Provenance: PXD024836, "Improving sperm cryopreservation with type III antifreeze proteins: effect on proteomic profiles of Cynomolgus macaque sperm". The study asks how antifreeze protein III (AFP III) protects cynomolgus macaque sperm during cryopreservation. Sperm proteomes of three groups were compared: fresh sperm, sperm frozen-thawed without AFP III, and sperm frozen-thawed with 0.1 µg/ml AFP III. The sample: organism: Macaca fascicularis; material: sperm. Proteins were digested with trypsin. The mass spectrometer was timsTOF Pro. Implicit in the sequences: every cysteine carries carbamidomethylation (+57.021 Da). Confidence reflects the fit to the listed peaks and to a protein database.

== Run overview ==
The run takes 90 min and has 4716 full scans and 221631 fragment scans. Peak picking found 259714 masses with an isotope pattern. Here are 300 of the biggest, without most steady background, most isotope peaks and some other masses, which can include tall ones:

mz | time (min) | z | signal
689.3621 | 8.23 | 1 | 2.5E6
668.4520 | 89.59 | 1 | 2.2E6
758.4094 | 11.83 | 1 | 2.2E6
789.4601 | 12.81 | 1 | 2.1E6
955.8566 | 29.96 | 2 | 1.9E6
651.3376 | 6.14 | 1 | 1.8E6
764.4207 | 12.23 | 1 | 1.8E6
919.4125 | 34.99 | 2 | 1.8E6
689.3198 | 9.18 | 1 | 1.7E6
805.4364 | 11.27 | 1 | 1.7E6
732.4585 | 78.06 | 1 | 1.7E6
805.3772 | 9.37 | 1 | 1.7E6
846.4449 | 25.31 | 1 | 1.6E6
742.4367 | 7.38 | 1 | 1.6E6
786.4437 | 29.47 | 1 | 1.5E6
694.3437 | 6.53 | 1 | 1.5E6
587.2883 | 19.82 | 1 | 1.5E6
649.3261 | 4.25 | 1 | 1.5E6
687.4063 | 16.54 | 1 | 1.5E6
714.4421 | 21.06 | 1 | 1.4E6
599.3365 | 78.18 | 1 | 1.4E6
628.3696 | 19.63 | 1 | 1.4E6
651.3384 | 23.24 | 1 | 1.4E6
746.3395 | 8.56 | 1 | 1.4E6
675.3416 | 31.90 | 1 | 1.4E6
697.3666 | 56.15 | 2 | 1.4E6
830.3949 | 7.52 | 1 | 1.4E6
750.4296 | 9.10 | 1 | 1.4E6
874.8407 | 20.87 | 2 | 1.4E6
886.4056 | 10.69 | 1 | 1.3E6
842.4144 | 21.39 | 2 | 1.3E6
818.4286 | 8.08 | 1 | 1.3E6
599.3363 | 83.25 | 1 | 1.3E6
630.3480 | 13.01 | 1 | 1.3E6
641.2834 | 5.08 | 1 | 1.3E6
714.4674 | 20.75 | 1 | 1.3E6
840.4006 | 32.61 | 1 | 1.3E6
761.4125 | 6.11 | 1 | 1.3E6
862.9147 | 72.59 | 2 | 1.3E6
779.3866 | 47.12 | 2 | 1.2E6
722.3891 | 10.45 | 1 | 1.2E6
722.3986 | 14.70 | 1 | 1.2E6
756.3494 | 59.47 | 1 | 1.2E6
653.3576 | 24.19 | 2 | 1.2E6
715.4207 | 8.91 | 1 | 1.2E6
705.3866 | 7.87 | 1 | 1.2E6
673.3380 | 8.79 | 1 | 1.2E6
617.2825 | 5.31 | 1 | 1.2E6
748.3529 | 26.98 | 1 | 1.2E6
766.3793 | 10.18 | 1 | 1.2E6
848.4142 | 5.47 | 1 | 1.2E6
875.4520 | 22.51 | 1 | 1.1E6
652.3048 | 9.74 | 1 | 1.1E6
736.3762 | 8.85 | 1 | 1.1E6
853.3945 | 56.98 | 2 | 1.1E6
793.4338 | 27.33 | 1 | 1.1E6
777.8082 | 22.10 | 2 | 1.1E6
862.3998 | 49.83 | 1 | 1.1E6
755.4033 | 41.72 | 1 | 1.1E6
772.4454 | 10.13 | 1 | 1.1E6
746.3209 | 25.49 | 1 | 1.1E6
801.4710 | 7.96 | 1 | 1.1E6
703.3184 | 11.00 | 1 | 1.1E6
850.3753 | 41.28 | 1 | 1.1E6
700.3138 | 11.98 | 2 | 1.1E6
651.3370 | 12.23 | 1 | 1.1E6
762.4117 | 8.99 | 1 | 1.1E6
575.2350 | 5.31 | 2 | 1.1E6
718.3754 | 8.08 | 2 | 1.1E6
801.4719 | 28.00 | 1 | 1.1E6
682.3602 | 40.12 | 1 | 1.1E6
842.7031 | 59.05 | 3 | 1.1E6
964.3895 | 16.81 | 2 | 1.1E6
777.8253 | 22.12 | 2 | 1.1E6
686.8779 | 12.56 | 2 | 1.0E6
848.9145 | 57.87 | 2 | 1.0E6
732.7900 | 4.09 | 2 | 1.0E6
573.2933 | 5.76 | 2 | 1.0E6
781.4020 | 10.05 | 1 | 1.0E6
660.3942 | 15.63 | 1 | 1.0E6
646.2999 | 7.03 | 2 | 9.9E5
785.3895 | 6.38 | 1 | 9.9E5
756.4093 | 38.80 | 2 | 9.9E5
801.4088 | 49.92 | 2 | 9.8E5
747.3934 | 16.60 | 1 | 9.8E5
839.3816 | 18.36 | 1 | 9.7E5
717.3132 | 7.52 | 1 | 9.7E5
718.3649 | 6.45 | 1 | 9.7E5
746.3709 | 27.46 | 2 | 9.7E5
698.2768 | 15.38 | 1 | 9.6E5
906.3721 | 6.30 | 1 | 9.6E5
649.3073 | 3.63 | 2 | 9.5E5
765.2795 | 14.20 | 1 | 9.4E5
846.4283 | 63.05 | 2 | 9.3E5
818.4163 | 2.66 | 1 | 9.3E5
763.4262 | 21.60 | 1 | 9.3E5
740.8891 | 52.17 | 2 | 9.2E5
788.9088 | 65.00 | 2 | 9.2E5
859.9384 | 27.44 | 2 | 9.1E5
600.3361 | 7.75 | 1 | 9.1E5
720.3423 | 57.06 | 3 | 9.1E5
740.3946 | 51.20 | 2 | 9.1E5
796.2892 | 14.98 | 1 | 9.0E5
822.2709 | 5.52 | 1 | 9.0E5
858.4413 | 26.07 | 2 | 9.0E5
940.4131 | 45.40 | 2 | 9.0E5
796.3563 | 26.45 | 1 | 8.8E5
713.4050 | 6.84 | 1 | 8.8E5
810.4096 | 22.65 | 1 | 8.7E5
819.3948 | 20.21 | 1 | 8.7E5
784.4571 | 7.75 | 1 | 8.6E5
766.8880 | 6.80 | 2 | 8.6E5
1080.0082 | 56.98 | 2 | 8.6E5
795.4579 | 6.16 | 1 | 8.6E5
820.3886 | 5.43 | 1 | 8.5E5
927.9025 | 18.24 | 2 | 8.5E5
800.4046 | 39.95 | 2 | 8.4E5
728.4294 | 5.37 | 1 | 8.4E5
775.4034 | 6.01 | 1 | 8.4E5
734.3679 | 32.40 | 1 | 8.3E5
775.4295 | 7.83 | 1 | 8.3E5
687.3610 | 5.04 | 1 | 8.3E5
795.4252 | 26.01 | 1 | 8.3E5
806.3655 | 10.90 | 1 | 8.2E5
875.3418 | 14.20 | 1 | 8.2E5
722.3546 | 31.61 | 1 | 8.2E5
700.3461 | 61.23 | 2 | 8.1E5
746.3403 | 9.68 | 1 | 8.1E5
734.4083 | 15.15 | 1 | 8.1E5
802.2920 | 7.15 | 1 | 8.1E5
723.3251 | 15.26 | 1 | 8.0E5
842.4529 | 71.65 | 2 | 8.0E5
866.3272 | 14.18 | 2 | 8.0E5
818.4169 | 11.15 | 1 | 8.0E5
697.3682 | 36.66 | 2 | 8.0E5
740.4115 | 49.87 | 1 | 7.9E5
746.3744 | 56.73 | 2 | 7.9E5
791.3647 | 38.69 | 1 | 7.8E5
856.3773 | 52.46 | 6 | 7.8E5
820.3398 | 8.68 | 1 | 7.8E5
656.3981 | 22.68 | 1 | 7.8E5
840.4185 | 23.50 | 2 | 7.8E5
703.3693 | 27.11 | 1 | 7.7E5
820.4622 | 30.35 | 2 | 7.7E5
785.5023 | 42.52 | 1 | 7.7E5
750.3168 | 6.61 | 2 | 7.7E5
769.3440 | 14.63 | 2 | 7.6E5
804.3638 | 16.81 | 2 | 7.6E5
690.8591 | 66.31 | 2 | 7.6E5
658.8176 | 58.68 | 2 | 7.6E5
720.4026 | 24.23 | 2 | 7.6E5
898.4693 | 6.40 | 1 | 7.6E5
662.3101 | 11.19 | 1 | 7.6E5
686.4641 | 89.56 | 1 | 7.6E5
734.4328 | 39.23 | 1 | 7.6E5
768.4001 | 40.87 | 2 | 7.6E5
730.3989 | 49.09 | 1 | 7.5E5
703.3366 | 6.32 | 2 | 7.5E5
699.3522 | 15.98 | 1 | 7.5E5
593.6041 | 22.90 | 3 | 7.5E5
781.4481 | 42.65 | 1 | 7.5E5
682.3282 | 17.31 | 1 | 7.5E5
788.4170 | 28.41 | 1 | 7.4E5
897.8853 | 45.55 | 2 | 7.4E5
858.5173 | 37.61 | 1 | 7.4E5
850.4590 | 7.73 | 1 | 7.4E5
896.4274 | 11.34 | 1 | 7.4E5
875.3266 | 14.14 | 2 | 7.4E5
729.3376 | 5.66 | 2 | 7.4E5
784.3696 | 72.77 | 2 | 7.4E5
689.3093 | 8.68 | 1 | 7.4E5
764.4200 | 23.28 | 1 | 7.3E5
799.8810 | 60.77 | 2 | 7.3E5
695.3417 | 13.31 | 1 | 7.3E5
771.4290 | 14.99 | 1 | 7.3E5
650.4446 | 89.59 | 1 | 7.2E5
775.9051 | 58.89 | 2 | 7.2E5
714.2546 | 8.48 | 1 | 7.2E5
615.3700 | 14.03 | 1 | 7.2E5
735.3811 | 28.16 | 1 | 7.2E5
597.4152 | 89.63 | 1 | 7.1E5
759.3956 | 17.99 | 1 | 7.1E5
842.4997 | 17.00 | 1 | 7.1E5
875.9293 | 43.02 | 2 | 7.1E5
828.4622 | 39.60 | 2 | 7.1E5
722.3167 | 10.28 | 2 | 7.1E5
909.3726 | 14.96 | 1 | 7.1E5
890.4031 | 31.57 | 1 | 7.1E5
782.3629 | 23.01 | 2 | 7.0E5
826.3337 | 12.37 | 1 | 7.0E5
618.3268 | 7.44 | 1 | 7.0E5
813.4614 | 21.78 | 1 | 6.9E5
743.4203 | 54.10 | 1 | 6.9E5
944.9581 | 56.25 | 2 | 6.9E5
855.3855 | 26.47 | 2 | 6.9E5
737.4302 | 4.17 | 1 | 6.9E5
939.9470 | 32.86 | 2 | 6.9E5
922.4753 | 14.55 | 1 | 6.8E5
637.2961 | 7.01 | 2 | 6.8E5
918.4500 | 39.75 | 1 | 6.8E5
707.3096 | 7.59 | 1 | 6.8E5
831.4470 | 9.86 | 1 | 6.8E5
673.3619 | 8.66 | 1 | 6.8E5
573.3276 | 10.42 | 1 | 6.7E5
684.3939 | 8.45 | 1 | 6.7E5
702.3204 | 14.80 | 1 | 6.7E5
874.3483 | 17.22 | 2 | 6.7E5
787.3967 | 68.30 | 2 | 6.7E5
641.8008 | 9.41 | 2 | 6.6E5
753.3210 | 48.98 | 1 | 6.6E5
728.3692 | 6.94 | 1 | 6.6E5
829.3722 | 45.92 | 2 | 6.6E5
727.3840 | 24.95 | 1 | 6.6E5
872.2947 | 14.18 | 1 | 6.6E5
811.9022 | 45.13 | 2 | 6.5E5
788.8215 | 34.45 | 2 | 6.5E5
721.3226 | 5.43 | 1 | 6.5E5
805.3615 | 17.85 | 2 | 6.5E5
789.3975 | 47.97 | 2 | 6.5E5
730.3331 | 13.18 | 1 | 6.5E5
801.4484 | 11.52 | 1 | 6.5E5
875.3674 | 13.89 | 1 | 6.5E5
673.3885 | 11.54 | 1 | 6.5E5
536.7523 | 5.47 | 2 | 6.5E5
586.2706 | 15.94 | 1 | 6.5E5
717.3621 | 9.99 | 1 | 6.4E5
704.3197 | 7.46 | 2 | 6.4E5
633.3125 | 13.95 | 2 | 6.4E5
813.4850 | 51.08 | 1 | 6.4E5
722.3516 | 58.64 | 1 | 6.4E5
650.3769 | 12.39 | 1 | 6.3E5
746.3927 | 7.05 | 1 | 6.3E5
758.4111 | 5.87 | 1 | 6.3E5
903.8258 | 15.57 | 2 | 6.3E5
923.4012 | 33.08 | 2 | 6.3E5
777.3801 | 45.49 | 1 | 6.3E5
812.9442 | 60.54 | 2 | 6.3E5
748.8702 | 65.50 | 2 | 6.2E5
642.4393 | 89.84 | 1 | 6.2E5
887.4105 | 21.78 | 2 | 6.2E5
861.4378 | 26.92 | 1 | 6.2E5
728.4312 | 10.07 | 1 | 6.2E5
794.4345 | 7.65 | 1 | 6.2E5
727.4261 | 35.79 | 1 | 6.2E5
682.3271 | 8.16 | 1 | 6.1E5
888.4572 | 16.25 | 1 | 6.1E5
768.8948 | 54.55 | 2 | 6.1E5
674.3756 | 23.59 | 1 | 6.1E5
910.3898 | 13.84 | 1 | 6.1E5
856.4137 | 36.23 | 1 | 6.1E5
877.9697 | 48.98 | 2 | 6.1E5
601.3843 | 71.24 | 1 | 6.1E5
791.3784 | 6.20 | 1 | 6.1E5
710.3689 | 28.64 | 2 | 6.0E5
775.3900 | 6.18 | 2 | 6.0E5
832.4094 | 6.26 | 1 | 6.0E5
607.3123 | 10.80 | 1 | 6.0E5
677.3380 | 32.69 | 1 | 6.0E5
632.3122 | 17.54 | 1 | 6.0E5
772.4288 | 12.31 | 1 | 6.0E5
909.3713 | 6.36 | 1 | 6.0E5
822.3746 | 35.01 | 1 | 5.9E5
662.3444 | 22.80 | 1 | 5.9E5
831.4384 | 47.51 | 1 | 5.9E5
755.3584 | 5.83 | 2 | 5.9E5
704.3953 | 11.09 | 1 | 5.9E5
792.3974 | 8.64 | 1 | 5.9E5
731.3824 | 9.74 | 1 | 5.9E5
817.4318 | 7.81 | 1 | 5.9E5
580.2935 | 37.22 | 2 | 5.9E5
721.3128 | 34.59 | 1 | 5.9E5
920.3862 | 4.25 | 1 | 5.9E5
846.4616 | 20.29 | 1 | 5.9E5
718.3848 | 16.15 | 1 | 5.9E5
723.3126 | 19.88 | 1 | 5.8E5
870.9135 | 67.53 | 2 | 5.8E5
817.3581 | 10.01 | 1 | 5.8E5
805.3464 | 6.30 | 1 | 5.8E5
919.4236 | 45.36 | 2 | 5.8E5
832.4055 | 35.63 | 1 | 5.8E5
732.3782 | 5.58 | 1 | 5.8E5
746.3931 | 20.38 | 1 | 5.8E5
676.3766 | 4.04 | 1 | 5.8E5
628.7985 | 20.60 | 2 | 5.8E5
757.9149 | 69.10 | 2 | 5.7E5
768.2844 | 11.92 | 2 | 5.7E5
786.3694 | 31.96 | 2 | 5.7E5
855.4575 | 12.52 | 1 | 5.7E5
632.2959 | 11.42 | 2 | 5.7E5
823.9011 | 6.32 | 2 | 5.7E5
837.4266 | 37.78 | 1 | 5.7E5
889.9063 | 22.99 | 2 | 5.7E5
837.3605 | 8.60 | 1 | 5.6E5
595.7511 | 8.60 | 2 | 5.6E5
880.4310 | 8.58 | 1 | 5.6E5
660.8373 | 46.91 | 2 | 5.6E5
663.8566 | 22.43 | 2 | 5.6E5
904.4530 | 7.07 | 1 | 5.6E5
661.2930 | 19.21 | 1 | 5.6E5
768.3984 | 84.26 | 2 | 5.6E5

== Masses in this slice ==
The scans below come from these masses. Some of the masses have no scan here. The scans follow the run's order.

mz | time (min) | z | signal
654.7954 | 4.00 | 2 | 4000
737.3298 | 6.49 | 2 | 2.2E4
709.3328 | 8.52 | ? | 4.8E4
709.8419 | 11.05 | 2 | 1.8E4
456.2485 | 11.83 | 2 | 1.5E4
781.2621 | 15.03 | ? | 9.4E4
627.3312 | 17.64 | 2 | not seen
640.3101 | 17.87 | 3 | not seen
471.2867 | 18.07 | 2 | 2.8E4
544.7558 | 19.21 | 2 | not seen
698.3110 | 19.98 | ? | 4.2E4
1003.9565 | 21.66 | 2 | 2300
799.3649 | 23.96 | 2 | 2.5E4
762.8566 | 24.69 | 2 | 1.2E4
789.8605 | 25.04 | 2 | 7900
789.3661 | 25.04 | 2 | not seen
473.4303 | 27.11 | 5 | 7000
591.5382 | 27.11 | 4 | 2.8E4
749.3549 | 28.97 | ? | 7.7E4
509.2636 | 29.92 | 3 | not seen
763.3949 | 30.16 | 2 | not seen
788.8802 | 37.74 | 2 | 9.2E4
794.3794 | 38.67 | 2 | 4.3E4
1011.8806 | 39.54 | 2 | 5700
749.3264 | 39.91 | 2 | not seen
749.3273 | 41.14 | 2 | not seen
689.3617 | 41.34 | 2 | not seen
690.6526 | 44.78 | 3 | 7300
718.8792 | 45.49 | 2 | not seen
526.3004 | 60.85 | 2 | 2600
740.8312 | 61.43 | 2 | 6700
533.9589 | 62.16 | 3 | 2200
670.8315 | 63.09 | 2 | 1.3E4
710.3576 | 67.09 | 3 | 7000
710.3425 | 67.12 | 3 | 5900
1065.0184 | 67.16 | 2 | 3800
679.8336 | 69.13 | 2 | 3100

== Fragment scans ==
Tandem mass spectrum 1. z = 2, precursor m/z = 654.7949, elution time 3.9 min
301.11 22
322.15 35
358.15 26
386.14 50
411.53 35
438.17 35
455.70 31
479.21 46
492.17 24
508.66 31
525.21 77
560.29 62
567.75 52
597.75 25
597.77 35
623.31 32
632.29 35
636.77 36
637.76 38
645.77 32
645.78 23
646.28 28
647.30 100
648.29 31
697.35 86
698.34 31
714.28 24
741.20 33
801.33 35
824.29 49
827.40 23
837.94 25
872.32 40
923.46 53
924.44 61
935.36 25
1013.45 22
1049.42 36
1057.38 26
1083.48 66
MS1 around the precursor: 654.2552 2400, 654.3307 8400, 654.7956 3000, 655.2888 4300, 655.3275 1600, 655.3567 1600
Call: PQCPEHGENLK
Estimated probability: 98%
Annotated peaks: 301.11 int(GEN) | 358.15 a3 | 386.14 b3 | 438.17 int(HGEN) | 525.21 b9^2 | 597.77 y10-NH3^2 | 645.78 parent-H2O^2 | 646.28 parent-NH3^2 | 697.35 y6 | 923.46 y8 | 935.36 b8 | 1049.42 b9 | 1083.48 y9

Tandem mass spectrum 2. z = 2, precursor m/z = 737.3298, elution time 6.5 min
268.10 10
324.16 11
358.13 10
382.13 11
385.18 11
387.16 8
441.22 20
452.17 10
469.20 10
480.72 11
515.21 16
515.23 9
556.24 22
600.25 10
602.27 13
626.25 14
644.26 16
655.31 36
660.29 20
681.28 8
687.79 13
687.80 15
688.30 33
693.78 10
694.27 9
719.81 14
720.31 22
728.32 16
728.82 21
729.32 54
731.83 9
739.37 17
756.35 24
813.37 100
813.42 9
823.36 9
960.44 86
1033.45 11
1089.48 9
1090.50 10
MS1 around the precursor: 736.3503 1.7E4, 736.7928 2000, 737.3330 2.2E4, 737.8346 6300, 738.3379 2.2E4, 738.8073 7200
Call: VGNNEFGTVDHER
Estimated probability: 99%
Annotated peaks: 358.13 int(NNE) | 385.18 b4 | 441.22 y3 | 480.72 y8^2 | 556.24 y4 | 602.27 y10^2 | 644.26 b6-NH3 | 655.31 y5 | 687.80 y12^2 | 728.32 parent-H2O^2 | 728.82 parent-NH3^2 | 756.35 y6 | 813.37 y7 | 960.44 y8 | 1033.45 b10 | 1089.48 y9

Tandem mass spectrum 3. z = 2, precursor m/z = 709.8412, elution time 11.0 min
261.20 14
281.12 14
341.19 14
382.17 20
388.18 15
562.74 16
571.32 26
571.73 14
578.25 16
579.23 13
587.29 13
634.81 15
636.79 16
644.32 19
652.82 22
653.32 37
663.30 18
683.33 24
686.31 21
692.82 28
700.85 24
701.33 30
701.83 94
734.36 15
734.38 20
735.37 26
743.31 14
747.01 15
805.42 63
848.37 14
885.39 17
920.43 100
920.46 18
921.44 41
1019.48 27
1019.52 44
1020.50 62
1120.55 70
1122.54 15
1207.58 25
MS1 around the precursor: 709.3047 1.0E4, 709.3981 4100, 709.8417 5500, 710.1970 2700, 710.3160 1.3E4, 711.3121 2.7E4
Call: NPSTVDAYSSHLK
Estimated probability: 99%
Annotated peaks: 382.17 b4-H2O | 571.32 y5 | 571.73 b11-NH3^2 | 636.79 b12^2 | 644.32 y12-NH3^2 | 652.82 y12^2 | 700.85 parent-H2O^2 | 701.33 parent-NH3^2 | 734.38 y6 | 805.42 y7 | 848.37 b8 | 920.46 y8 | 1019.52 y9 | 1120.55 y10 | 1207.58 y11

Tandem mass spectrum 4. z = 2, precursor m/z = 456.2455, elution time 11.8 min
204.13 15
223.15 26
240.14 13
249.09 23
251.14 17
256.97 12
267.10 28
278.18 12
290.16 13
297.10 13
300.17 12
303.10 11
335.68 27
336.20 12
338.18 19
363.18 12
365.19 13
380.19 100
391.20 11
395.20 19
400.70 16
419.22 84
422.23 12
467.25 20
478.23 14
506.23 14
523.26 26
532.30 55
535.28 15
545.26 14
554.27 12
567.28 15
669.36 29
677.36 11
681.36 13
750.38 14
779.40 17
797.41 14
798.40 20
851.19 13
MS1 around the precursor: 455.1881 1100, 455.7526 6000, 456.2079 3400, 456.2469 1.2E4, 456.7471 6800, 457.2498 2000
Call: LEHLSGAGK
Estimated probability: 98%
Annotated peaks: 204.13 y2 | 338.18 int(HLS) | 380.19 b3 | 391.20 y8-NH3^2 | 395.20 int(HLSG) | 419.22 y5 | 532.30 y6 | 669.36 y7 | 798.40 y8

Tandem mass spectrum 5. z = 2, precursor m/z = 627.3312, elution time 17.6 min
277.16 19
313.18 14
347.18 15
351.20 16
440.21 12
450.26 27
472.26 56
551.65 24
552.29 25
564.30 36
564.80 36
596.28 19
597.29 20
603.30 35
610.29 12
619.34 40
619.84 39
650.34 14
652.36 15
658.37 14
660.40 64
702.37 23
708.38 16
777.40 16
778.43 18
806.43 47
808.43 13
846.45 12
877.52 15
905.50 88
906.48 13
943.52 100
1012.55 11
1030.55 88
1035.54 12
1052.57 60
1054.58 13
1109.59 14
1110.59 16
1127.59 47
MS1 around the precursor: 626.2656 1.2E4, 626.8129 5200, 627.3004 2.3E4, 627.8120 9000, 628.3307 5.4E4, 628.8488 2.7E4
Call: HGLMLVGPTGSGK
Estimated probability: 90%
Annotated peaks: 552.29 b5 | 603.30 y7 | 702.37 y8 | 708.38 b7 | 906.48 b9

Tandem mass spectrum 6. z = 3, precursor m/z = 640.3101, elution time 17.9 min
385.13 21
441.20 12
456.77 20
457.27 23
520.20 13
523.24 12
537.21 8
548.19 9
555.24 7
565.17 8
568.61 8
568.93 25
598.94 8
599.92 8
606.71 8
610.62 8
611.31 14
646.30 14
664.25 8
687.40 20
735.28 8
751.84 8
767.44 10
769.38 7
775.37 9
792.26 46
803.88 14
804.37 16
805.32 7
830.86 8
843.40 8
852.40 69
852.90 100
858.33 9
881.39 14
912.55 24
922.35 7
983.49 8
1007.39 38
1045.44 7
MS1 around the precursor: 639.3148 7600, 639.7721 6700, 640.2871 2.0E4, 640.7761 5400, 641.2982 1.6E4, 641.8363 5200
Call: SKPGDDYEDPKDLQAIK
Estimated probability: 90%
Annotated peaks: 385.13 int(PGDD) | 456.77 y8^2 | 457.27 y8^2 M+1 | 548.19 int(PGDDY) | 568.61 y15^3 | 687.40 y6 | 775.37 y13^2 | 803.88 y14^2 | 843.40 y15-H2O^2 | 852.40 y15^2 | 852.90 y15^2 M+1 | 912.55 y8 | 1007.39 b9

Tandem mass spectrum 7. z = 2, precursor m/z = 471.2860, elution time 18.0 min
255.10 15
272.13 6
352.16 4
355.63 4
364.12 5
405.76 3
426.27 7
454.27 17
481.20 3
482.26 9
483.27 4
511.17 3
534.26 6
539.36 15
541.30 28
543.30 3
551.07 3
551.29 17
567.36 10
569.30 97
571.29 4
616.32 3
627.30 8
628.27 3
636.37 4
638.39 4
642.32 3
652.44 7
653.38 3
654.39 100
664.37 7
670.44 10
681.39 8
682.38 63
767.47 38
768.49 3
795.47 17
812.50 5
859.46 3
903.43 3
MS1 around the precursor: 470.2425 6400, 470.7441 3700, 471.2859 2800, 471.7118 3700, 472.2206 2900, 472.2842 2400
Call: DRPLSILK
Estimated probability: 98%
Annotated peaks: 255.10 b2-NH3 | 272.13 b2 | 352.16 b3-NH3 | 454.27 a4 | 482.26 b4 | 541.30 a5 | 551.29 b5-H2O | 569.30 b5 | 652.44 y6-H2O | 654.39 a6 | 664.37 b6-H2O | 670.44 y6 | 682.38 b6 | 767.47 a7 | 795.47 b7

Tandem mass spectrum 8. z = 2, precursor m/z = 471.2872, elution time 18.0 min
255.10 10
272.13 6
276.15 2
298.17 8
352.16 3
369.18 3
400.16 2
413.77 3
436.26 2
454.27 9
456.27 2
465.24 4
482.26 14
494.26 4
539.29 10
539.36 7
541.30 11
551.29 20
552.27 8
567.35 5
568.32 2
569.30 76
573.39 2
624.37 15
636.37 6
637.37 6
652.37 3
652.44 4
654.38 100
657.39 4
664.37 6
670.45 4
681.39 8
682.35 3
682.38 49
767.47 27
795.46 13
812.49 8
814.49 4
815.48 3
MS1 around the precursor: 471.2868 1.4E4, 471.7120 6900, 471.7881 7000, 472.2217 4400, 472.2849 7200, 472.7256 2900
The same precursor as scan 7 and at about the same time. Recurring here: scan 7's b2, b4, b5, b6, b7 and y6.
Call: DRPLSILK
Estimated probability: 99%
Annotated peaks: 255.10 b2-NH3 | 272.13 b2 | 276.15 b5-H2O^2 | 298.17 int(PLS) | 352.16 b3-NH3 | 369.18 b3 | 413.77 y7^2 | 454.27 a4 | 465.24 b4-NH3 | 482.26 b4 | 541.30 a5 | 551.29 b5-H2O | 552.27 b5-NH3 | 569.30 b5 | 573.39 y5 | 654.38 a6 | 664.37 b6-H2O | 670.45 y6 | 682.38 b6 | 767.47 a7 | 795.46 b7

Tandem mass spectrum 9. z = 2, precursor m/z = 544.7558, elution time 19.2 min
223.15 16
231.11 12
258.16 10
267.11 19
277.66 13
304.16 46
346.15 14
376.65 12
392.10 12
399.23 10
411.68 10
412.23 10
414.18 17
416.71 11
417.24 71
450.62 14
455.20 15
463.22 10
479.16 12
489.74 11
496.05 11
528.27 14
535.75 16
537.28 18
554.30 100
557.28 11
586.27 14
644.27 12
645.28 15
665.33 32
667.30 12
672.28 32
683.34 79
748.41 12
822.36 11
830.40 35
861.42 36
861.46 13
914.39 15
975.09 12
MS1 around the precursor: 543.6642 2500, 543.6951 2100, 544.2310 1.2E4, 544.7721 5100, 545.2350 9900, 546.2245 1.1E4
Call: [Glu->pyro-Glu]-EFFEHIER
Estimated probability: 70%
Annotated peaks: 267.11 int(EH) | 277.66 y4^2 | 304.16 y2 | 399.23 y3-H2O | 417.24 y3 | 535.75 parent-H2O^2 | 537.28 y4-NH3 | 554.30 y4 | 665.33 y5-H2O | 672.28 b5 | 683.34 y5 | 830.40 y6 | 914.39 b7

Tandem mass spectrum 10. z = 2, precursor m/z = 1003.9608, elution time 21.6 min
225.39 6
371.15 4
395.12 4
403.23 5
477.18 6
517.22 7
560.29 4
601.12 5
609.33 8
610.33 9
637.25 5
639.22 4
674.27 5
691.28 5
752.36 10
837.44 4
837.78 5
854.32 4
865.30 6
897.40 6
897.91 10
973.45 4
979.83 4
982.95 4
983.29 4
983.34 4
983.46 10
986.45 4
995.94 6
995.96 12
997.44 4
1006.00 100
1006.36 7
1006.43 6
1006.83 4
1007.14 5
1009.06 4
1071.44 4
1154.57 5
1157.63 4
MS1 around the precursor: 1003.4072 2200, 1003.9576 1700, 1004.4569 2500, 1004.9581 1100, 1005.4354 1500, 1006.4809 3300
Call: DVSQSSSYSQTEVKAYGK[Carbamyl]
Estimated probability: 35%
Annotated peaks: 517.22 b5 | 609.33 y5 | 674.27 b7-NH3 | 691.28 b7 | 837.44 y7

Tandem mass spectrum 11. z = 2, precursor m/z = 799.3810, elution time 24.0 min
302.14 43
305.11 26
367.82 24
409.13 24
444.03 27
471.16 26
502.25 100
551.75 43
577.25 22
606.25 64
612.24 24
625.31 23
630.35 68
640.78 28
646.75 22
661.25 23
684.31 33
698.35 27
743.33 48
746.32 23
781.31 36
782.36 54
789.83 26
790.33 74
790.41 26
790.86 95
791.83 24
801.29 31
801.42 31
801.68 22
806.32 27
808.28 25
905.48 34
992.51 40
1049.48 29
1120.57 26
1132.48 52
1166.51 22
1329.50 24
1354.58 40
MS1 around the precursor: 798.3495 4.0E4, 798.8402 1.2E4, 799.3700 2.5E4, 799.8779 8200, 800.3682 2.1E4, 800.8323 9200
Call: SDFQQSFQKPETR
Estimated probability: 99%
Annotated peaks: 502.25 y4 | 606.25 b5 | 630.35 y5 | 698.35 y11^2 | 790.86 parent-NH3^2 | 905.48 y7 | 992.51 y8 | 1120.57 y9

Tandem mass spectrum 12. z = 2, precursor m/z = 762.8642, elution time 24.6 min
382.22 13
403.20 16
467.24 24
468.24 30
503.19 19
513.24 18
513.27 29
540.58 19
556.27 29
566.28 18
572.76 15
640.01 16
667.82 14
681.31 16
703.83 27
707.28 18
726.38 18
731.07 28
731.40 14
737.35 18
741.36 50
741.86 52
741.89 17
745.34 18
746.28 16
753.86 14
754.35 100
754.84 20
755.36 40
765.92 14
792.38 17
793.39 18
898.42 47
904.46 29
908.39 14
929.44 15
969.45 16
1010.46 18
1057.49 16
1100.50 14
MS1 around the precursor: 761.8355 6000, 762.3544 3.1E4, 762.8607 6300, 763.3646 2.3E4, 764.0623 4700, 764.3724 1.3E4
Call: unidentified

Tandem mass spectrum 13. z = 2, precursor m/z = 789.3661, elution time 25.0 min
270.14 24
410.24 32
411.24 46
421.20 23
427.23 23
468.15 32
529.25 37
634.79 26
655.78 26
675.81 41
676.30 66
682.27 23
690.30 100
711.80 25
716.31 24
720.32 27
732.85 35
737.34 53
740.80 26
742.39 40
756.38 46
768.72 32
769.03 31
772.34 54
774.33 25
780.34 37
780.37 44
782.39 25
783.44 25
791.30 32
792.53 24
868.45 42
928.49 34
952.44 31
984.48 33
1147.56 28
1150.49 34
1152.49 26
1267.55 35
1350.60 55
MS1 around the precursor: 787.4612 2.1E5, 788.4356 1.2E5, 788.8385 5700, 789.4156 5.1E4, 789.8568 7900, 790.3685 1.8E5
Call: NLT[Dehydrated]VDTYVNENGEK
Estimated probability: 20%
Could also be: NLTVDT[Dehydrated]YVNENGEK (10%); NLTVD[Dehydrated]TYVNENGEK (10%)
Annotated peaks (best match): 410.24 b4 | 675.81 y12^2 | 690.30 y6 | 772.34 b7-NH3 | 780.37 parent-H2O^2 | 952.44 y8 | 984.48 b9-H2O | 1150.49 y10-H2O | 1267.55 y11 | 1350.60 y12

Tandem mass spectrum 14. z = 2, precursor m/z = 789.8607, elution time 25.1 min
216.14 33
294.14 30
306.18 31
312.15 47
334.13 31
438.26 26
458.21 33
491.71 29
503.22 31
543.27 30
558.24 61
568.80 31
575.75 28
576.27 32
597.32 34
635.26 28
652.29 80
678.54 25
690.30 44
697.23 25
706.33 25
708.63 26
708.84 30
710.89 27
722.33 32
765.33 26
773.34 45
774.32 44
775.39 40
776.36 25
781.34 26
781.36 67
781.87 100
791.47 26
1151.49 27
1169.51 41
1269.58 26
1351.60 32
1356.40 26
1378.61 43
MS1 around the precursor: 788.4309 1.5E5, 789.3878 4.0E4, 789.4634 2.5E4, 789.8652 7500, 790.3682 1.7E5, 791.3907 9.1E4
Call: no reliable match

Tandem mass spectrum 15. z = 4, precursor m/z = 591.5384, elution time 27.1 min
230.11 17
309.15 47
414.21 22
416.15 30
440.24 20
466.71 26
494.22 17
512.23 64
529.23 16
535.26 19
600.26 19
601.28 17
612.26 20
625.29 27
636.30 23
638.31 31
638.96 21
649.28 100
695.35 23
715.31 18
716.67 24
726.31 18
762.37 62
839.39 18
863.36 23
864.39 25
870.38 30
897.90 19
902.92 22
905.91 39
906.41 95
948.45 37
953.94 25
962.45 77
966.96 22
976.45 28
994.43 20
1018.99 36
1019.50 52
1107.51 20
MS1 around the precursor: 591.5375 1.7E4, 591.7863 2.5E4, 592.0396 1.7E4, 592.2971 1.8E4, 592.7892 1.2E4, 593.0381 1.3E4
Call: PTQIIAGDRPDNHWLHYDSK
Estimated probability: 90%
Annotated peaks: 230.11 int(TQ) | 309.15 b3-H2O | 414.21 int(LHY) | 416.15 int(HYD) | 440.24 b4 | 494.22 y4-H2O | 512.23 y4 | 529.23 int(LHYD) | 649.28 y5 | 762.37 y6 | 870.38 y14^2 | 905.91 y15^2 | 948.45 y7 | 953.94 y16-NH3^2 | 962.45 y16^2 | 1018.99 y17^2 | 1019.50 y17^2 M+1

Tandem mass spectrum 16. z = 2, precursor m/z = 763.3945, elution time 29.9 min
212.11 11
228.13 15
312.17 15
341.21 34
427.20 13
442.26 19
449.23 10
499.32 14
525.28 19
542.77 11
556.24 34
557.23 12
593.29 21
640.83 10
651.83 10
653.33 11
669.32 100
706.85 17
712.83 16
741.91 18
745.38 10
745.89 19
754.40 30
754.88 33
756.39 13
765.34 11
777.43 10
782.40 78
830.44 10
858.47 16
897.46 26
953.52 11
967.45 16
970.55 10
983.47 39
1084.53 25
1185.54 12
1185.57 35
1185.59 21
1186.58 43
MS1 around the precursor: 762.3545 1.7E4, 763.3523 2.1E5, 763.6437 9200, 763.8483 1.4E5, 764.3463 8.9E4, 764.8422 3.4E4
Call: LNITTSNLIEDHR
Estimated probability: 99%
Annotated peaks: 228.13 b2 | 312.17 y2 | 341.21 b3 | 427.20 y3 | 442.26 b4 | 542.77 y9^2 | 556.24 y4 | 593.29 y10^2 | 640.83 y11-H2O^2 | 669.32 y5 | 706.85 y12^2 | 754.40 parent-H2O^2 | 754.88 parent-NH3^2 | 782.40 y6 | 953.52 b9-NH3 | 970.55 b9 | 983.47 y8 | 1084.53 y9 | 1185.59 y10

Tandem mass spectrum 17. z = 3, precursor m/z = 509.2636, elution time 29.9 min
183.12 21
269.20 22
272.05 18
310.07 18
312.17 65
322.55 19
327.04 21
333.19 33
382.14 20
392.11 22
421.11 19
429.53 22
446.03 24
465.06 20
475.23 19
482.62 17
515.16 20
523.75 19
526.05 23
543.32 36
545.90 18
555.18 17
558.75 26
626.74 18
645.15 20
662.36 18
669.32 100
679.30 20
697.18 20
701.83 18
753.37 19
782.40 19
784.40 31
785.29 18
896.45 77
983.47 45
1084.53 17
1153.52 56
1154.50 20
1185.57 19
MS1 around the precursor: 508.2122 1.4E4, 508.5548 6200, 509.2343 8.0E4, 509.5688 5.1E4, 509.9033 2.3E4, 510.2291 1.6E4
The same neutral mass as scan 16, in a different charge state and at about the same time. The peaks in common include scan 16's y2, y5, y6, y8, y9 and y10.
Call: LNITTSNLIEDHR
Estimated probability: 99%
Annotated peaks: 312.17 y2 | 669.32 y5 | 782.40 y6 | 896.45 y7 | 983.47 y8 | 1084.53 y9 | 1185.57 y10

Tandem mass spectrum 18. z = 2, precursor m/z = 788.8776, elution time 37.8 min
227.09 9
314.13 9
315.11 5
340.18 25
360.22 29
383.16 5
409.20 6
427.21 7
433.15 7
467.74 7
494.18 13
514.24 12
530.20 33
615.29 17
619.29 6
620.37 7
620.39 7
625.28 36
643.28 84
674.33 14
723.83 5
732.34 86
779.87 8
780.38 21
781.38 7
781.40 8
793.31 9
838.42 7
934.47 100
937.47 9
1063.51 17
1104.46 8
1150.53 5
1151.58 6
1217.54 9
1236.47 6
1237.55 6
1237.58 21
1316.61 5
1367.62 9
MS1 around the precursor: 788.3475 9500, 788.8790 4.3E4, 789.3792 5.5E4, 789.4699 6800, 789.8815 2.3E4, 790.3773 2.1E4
Call: LPESSEPGCFLVGGK
Estimated probability: 99%
Annotated peaks: 340.18 b3 | 360.22 y4 | 409.20 b4-H2O | 427.21 b4 | 433.15 int(ESSE) | 467.74 y9^2 | 514.24 b5 | 530.20 int(PESSE) | 615.29 a6 | 619.29 y12^2 | 620.37 y6 | 625.28 b6-H2O | 643.28 b6 | 674.33 int(PGCFLV) | 723.83 y14-NH3^2 | 732.34 y14^2 | 779.87 parent-H2O^2 | 934.47 y9 | 1063.51 y10 | 1104.46 b10 | 1217.54 b11 | 1237.58 y12 | 1316.61 b12

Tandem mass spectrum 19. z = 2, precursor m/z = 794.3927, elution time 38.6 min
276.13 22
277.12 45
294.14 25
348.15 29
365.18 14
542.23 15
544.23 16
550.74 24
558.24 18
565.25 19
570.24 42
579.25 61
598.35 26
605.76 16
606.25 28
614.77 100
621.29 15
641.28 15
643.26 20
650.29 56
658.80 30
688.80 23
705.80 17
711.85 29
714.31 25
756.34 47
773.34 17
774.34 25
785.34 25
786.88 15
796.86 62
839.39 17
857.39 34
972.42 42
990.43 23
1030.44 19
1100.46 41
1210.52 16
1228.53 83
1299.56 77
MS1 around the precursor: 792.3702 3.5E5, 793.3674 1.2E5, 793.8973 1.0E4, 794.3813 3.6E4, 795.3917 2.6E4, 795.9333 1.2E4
Call: KENLLSLACQHQF
Estimated probability: 30%
Could also be: M[Oxidation]KIHSARQEETNK (20%)
Annotated peaks (best match): 277.12 y2-NH3 | 294.14 y2 | 542.23 y4-NH3 | 598.35 b5 | 711.85 b12^2 | 972.42 y8-H2O

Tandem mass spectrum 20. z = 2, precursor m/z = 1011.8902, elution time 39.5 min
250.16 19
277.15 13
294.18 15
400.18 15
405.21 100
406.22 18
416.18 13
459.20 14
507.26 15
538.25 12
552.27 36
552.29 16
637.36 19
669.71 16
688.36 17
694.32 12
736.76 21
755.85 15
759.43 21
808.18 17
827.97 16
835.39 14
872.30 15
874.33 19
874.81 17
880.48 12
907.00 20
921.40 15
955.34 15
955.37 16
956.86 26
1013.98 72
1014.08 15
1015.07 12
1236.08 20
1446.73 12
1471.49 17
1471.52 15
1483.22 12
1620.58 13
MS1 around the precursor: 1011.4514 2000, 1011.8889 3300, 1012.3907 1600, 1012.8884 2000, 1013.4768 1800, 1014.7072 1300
Call: IYQFPDCDSDEDEDFK
Estimated probability: 90%
Annotated peaks: 294.18 y2 | 405.21 b3 | 538.25 y4 | 552.29 b4 | 955.34 y15^2 | 1471.52 y12

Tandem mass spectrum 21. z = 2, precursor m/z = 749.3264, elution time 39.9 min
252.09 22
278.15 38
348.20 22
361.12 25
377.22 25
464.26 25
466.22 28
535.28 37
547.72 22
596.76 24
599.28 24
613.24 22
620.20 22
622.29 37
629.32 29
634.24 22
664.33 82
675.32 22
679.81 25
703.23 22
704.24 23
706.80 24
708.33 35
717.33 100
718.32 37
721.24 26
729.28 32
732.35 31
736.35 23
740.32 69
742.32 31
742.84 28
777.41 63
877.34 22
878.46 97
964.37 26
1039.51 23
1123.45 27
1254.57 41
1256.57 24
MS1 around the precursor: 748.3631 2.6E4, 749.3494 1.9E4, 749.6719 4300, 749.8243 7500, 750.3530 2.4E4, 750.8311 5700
Call: PMDM[Oxidation]ETIEASVMK
Estimated probability: 90%
Could also be: PM[Oxidation]DMETIEASVMK (5%)
Annotated peaks (best match): 278.15 y2 | 377.22 y3 | 535.28 y5 | 620.20 b5 | 664.33 y6 | 703.23 b6-H2O | 717.33 parent-CH4SO^2 | 721.24 b6 | 740.32 parent-H2O^2 | 777.41 y7 | 878.46 y8

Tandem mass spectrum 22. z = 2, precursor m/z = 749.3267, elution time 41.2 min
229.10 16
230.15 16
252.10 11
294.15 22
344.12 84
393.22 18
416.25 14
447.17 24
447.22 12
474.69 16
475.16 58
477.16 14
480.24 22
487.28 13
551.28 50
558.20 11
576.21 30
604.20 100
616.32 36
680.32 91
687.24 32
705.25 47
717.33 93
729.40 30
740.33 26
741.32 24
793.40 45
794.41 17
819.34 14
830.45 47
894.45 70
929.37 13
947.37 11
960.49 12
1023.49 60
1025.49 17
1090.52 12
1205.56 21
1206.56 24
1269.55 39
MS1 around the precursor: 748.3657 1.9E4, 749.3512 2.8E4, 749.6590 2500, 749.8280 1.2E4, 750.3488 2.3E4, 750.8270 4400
Call: PMDMETIEASVM[Oxidation]K
Estimated probability: 99%
Annotated peaks: 229.10 b2 | 294.15 y2 | 344.12 b3 | 416.25 y4-CH4SO | 447.17 a4 | 475.16 b4 | 480.24 y4 | 487.28 y5-CH4SO | 551.28 y5 | 576.21 a5 | 604.20 b5 | 616.32 y6-CH4SO | 680.32 y6 | 687.24 b6-H2O | 705.25 b6 | 717.33 parent-CH4SO^2 | 729.40 y7-CH4SO | 740.33 parent-H2O^2 | 793.40 y7 | 830.45 y8-CH4SO | 894.45 y8 | 929.37 b8-H2O | 947.37 b8 | 1023.49 y9 | 1205.56 y11-CH4SO | 1206.56 y11-CH4SO M+1 | 1269.55 y11

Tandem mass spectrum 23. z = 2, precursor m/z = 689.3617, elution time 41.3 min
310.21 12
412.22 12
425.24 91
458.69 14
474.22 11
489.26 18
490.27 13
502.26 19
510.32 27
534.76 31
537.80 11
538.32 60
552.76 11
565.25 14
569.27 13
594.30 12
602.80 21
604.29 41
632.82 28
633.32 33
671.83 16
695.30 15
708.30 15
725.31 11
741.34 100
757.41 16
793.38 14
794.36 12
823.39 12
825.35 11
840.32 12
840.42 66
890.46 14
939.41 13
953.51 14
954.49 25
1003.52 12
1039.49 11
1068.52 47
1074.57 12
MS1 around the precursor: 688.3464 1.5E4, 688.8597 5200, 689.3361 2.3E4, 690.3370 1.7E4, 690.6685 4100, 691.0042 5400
Call: [Delta:H(2)C(2)]-IGIDLVHDNVEK
Estimated probability: 70%
Annotated peaks: 310.21 b3 | 425.24 b4 | 489.26 y4 | 502.26 b9^2 | 510.32 a5 | 534.76 y9^2 | 538.32 b5 | 604.29 y5 | 741.34 y6 | 823.39 y7-NH3 | 840.42 y7 | 953.51 y8 | 1003.52 b9 | 1068.52 y9

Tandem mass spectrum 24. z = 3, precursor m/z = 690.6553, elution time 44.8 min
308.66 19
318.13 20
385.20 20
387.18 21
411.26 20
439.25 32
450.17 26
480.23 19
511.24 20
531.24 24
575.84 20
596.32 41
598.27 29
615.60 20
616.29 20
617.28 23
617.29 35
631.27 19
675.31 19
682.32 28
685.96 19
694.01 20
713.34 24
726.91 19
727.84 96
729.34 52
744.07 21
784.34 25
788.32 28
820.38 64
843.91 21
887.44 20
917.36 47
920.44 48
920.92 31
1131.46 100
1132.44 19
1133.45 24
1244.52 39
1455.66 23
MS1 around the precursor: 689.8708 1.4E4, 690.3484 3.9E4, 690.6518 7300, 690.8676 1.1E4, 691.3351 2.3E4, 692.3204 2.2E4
Call: TESLGQPLIDVEDEEMHK
Estimated probability: 90%
Annotated peaks: 318.13 b3 | 439.25 int(PLID) | 450.17 y7-H2O^2 | 598.27 b6-H2O | 616.29 b6 | 713.34 b7 | 727.84 y12^2 | 788.32 y6 | 820.38 y14^2 | 917.36 y7 | 920.44 y16^2 | 1131.46 y9 | 1244.52 y10

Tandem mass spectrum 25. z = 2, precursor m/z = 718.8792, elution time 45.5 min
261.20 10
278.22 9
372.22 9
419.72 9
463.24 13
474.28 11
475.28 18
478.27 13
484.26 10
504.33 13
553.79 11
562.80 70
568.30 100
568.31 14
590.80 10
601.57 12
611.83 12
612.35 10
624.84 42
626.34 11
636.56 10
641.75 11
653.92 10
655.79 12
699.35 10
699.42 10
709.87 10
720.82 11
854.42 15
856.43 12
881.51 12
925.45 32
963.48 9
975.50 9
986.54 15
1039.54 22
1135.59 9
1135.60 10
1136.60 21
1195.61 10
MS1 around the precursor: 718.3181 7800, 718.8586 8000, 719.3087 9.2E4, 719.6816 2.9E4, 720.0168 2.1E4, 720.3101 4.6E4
Call: DVVHLQEQLDLK
Estimated probability: 60%
Annotated peaks: 553.79 y9-NH3^2 | 856.43 y7-NH3 | 986.54 y8

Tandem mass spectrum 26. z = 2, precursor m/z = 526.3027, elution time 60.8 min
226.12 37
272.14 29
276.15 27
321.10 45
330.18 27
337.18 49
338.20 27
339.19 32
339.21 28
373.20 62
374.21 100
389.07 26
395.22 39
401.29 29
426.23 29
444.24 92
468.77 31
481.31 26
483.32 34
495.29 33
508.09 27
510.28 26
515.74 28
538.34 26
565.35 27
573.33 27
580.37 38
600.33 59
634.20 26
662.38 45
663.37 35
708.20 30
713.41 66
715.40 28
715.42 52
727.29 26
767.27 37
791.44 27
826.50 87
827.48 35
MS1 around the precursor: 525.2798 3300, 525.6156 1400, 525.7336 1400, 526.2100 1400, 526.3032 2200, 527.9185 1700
Call: PQLLGVAPEK
Estimated probability: 50%
Could also be: PQLIGVAPEK (50%)
Annotated peaks (best match): 226.12 b2 | 276.15 y2 | 339.21 b3 | 373.20 y3 | 426.23 y4-H2O | 444.24 y4 | 468.77 y9-H2O^2 | 600.33 y6 | 662.38 b7-NH3 | 713.41 y7 | 826.50 y8

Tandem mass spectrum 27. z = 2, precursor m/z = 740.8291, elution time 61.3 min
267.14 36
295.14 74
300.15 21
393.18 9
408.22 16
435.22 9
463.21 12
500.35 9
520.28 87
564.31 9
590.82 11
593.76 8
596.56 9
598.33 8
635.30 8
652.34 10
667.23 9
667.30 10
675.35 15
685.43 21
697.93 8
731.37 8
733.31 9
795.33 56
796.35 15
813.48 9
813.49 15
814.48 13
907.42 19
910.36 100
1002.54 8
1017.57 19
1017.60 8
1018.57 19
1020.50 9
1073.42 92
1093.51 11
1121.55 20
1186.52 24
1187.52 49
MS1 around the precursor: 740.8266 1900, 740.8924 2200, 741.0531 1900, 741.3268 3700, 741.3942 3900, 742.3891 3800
Call: FFIYDCDPFTR
Estimated probability: 99%
Annotated peaks: 267.14 a2 | 295.14 b2 | 408.22 b3 | 520.28 y4 | 593.76 y9^2 | 635.30 y5 | 667.30 y10^2 | 795.33 y6 | 910.36 y7 | 1073.42 y8 | 1186.52 y9

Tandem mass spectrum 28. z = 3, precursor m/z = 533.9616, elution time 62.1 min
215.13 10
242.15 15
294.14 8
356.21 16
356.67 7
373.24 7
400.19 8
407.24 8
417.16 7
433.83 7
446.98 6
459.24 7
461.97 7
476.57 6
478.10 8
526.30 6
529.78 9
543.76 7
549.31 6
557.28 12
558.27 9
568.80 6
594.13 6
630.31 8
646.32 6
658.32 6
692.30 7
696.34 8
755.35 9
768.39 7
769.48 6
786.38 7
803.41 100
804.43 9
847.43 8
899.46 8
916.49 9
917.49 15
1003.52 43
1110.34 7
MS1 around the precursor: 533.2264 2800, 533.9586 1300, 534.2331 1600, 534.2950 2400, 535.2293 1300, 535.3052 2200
Call: LLELQSIGT[Dehydrated]NNFLR
Estimated probability: 40%
Annotated peaks: 242.15 int(LQ) | 356.21 b3 | 549.31 y4 | 557.28 y10-H2O^2 | 646.32 y5-NH3 | 786.38 y7-NH3 | 803.41 y7 | 899.46 y8-NH3 | 916.49 y8 | 1003.52 y9

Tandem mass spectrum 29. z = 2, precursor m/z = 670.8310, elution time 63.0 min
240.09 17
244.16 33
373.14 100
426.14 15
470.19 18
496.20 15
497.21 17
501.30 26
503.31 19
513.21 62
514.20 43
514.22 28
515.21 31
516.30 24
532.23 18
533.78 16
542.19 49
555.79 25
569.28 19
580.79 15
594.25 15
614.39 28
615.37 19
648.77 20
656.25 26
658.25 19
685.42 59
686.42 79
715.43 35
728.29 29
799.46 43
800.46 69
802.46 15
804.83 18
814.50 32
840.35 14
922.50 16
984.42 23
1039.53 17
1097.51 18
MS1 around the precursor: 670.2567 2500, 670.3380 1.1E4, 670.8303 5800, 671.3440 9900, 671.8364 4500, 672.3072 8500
Call: unidentified

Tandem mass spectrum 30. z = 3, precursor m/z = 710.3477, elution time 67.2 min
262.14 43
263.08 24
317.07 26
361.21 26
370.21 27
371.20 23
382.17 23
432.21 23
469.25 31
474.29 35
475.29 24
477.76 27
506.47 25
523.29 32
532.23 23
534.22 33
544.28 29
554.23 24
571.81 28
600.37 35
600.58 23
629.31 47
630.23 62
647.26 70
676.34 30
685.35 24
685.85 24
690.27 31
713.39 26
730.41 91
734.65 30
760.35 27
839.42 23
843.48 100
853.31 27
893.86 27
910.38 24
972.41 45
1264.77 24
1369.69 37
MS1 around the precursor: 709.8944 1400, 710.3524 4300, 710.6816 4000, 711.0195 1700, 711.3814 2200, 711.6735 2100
Call: MMVGNNLPDWQLQQLVDK
Estimated probability: 99%
Annotated peaks: 262.14 y2 | 263.08 b2 | 361.21 y3 | 370.21 int(QLQ) | 474.29 y4 | 477.76 y8-NH3^2 | 630.23 b6-NH3 | 647.26 b6 | 676.34 y11-H2O^2 | 685.35 y11^2 | 713.39 y6-NH3 | 730.41 y6 | 760.35 b7 | 843.48 y7 | 972.41 b9 | 1369.69 y11

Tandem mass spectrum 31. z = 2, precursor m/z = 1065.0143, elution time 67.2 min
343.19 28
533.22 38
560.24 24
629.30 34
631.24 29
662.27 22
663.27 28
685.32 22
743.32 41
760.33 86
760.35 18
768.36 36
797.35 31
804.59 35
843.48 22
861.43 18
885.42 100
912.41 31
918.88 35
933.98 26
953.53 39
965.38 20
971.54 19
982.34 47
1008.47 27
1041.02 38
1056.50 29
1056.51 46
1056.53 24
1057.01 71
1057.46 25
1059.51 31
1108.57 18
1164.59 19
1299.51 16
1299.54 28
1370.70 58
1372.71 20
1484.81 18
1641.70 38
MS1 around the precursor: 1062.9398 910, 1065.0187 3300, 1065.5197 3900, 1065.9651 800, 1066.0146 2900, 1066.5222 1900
Call: MMVGNNLPDWQLQQLVDK
Estimated probability: 90%
Annotated peaks: 343.19 y3-H2O | 533.22 b5 | 743.32 b7-NH3 | 760.35 b7 | 768.36 int(PDWQLQ) | 843.48 y7 | 933.98 y16^2 | 953.53 y8-H2O | 971.54 y8 | 1056.51 parent-NH3^2 | 1057.01 parent-NH3^2 M+1

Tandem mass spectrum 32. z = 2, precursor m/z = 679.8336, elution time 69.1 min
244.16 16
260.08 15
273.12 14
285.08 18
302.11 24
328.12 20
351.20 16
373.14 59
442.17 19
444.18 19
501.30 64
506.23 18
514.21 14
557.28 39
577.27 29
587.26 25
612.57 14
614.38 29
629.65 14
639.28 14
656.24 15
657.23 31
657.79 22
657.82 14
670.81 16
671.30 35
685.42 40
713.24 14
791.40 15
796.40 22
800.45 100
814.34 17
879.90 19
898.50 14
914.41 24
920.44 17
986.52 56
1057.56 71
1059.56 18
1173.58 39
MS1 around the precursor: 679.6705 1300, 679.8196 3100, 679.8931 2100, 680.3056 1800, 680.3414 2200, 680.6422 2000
Call: WDAWN[Deamidated]ALGSLPK
Estimated probability: 99%
Annotated peaks: 244.16 y2 | 302.11 b2 | 373.14 b3 | 444.18 int(AWN[Deamidated]A) | 501.30 y5 | 614.38 y6 | 656.24 b5-H2O | 657.23 b5-NH3 | 685.42 y7 | 800.45 y8 | 986.52 y9 | 1057.56 y10

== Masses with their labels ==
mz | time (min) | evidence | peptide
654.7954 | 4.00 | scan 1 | PQCPEHGENLK
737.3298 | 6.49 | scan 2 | VGNNEFGTVDHER
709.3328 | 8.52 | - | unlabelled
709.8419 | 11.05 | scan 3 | NPSTVDAYSSHLK
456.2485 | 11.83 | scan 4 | LEHLSGAGK
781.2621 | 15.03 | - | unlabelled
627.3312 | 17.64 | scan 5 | HGLMLVGPTGSGK
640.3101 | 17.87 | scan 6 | SKPGDDYEDPKDLQAIK
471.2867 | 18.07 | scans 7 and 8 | DRPLSILK
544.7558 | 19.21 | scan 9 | [Glu->pyro-Glu]-EFFEHIER (uncertain)
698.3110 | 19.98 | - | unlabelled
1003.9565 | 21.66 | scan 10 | DVSQSSSYSQTEVKAYGK[Carbamyl] (only a guess)
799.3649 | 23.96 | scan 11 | SDFQQSFQKPETR
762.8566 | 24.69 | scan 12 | unlabelled
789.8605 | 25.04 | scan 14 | unlabelled
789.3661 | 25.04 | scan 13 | NLT[Dehydrated]VDTYVNENGEK (only a guess)
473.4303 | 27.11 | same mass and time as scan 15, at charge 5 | PTQIIAGDRPDNHWLHYDSK
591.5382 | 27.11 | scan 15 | PTQIIAGDRPDNHWLHYDSK
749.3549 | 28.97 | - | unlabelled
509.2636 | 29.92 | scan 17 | LNITTSNLIEDHR
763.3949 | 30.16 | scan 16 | LNITTSNLIEDHR
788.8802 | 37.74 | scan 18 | LPESSEPGCFLVGGK
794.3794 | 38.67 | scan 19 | KENLLSLACQHQF (only a guess)
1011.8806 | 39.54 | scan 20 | IYQFPDCDSDEDEDFK
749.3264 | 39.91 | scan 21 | PMDM[Oxidation]ETIEASVMK (site uncertain)
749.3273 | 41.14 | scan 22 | PMDMETIEASVM[Oxidation]K
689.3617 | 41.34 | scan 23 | [Delta:H(2)C(2)]-IGIDLVHDNVEK (uncertain)
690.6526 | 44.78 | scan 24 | TESLGQPLIDVEDEEMHK
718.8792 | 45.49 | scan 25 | DVVHLQEQLDLK (uncertain)
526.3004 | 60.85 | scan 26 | PQLLGVAPEK (I or L uncertain)
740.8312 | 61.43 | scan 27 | FFIYDCDPFTR
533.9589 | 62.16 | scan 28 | LLELQSIGT[Dehydrated]NNFLR (only a guess)
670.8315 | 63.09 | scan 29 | unlabelled
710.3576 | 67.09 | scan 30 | MMVGNNLPDWQLQQLVDK
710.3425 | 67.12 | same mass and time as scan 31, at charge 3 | MMVGNNLPDWQLQQLVDK
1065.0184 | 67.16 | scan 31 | MMVGNNLPDWQLQQLVDK
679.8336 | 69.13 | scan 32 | WDAWN[Deamidated]ALGSLPK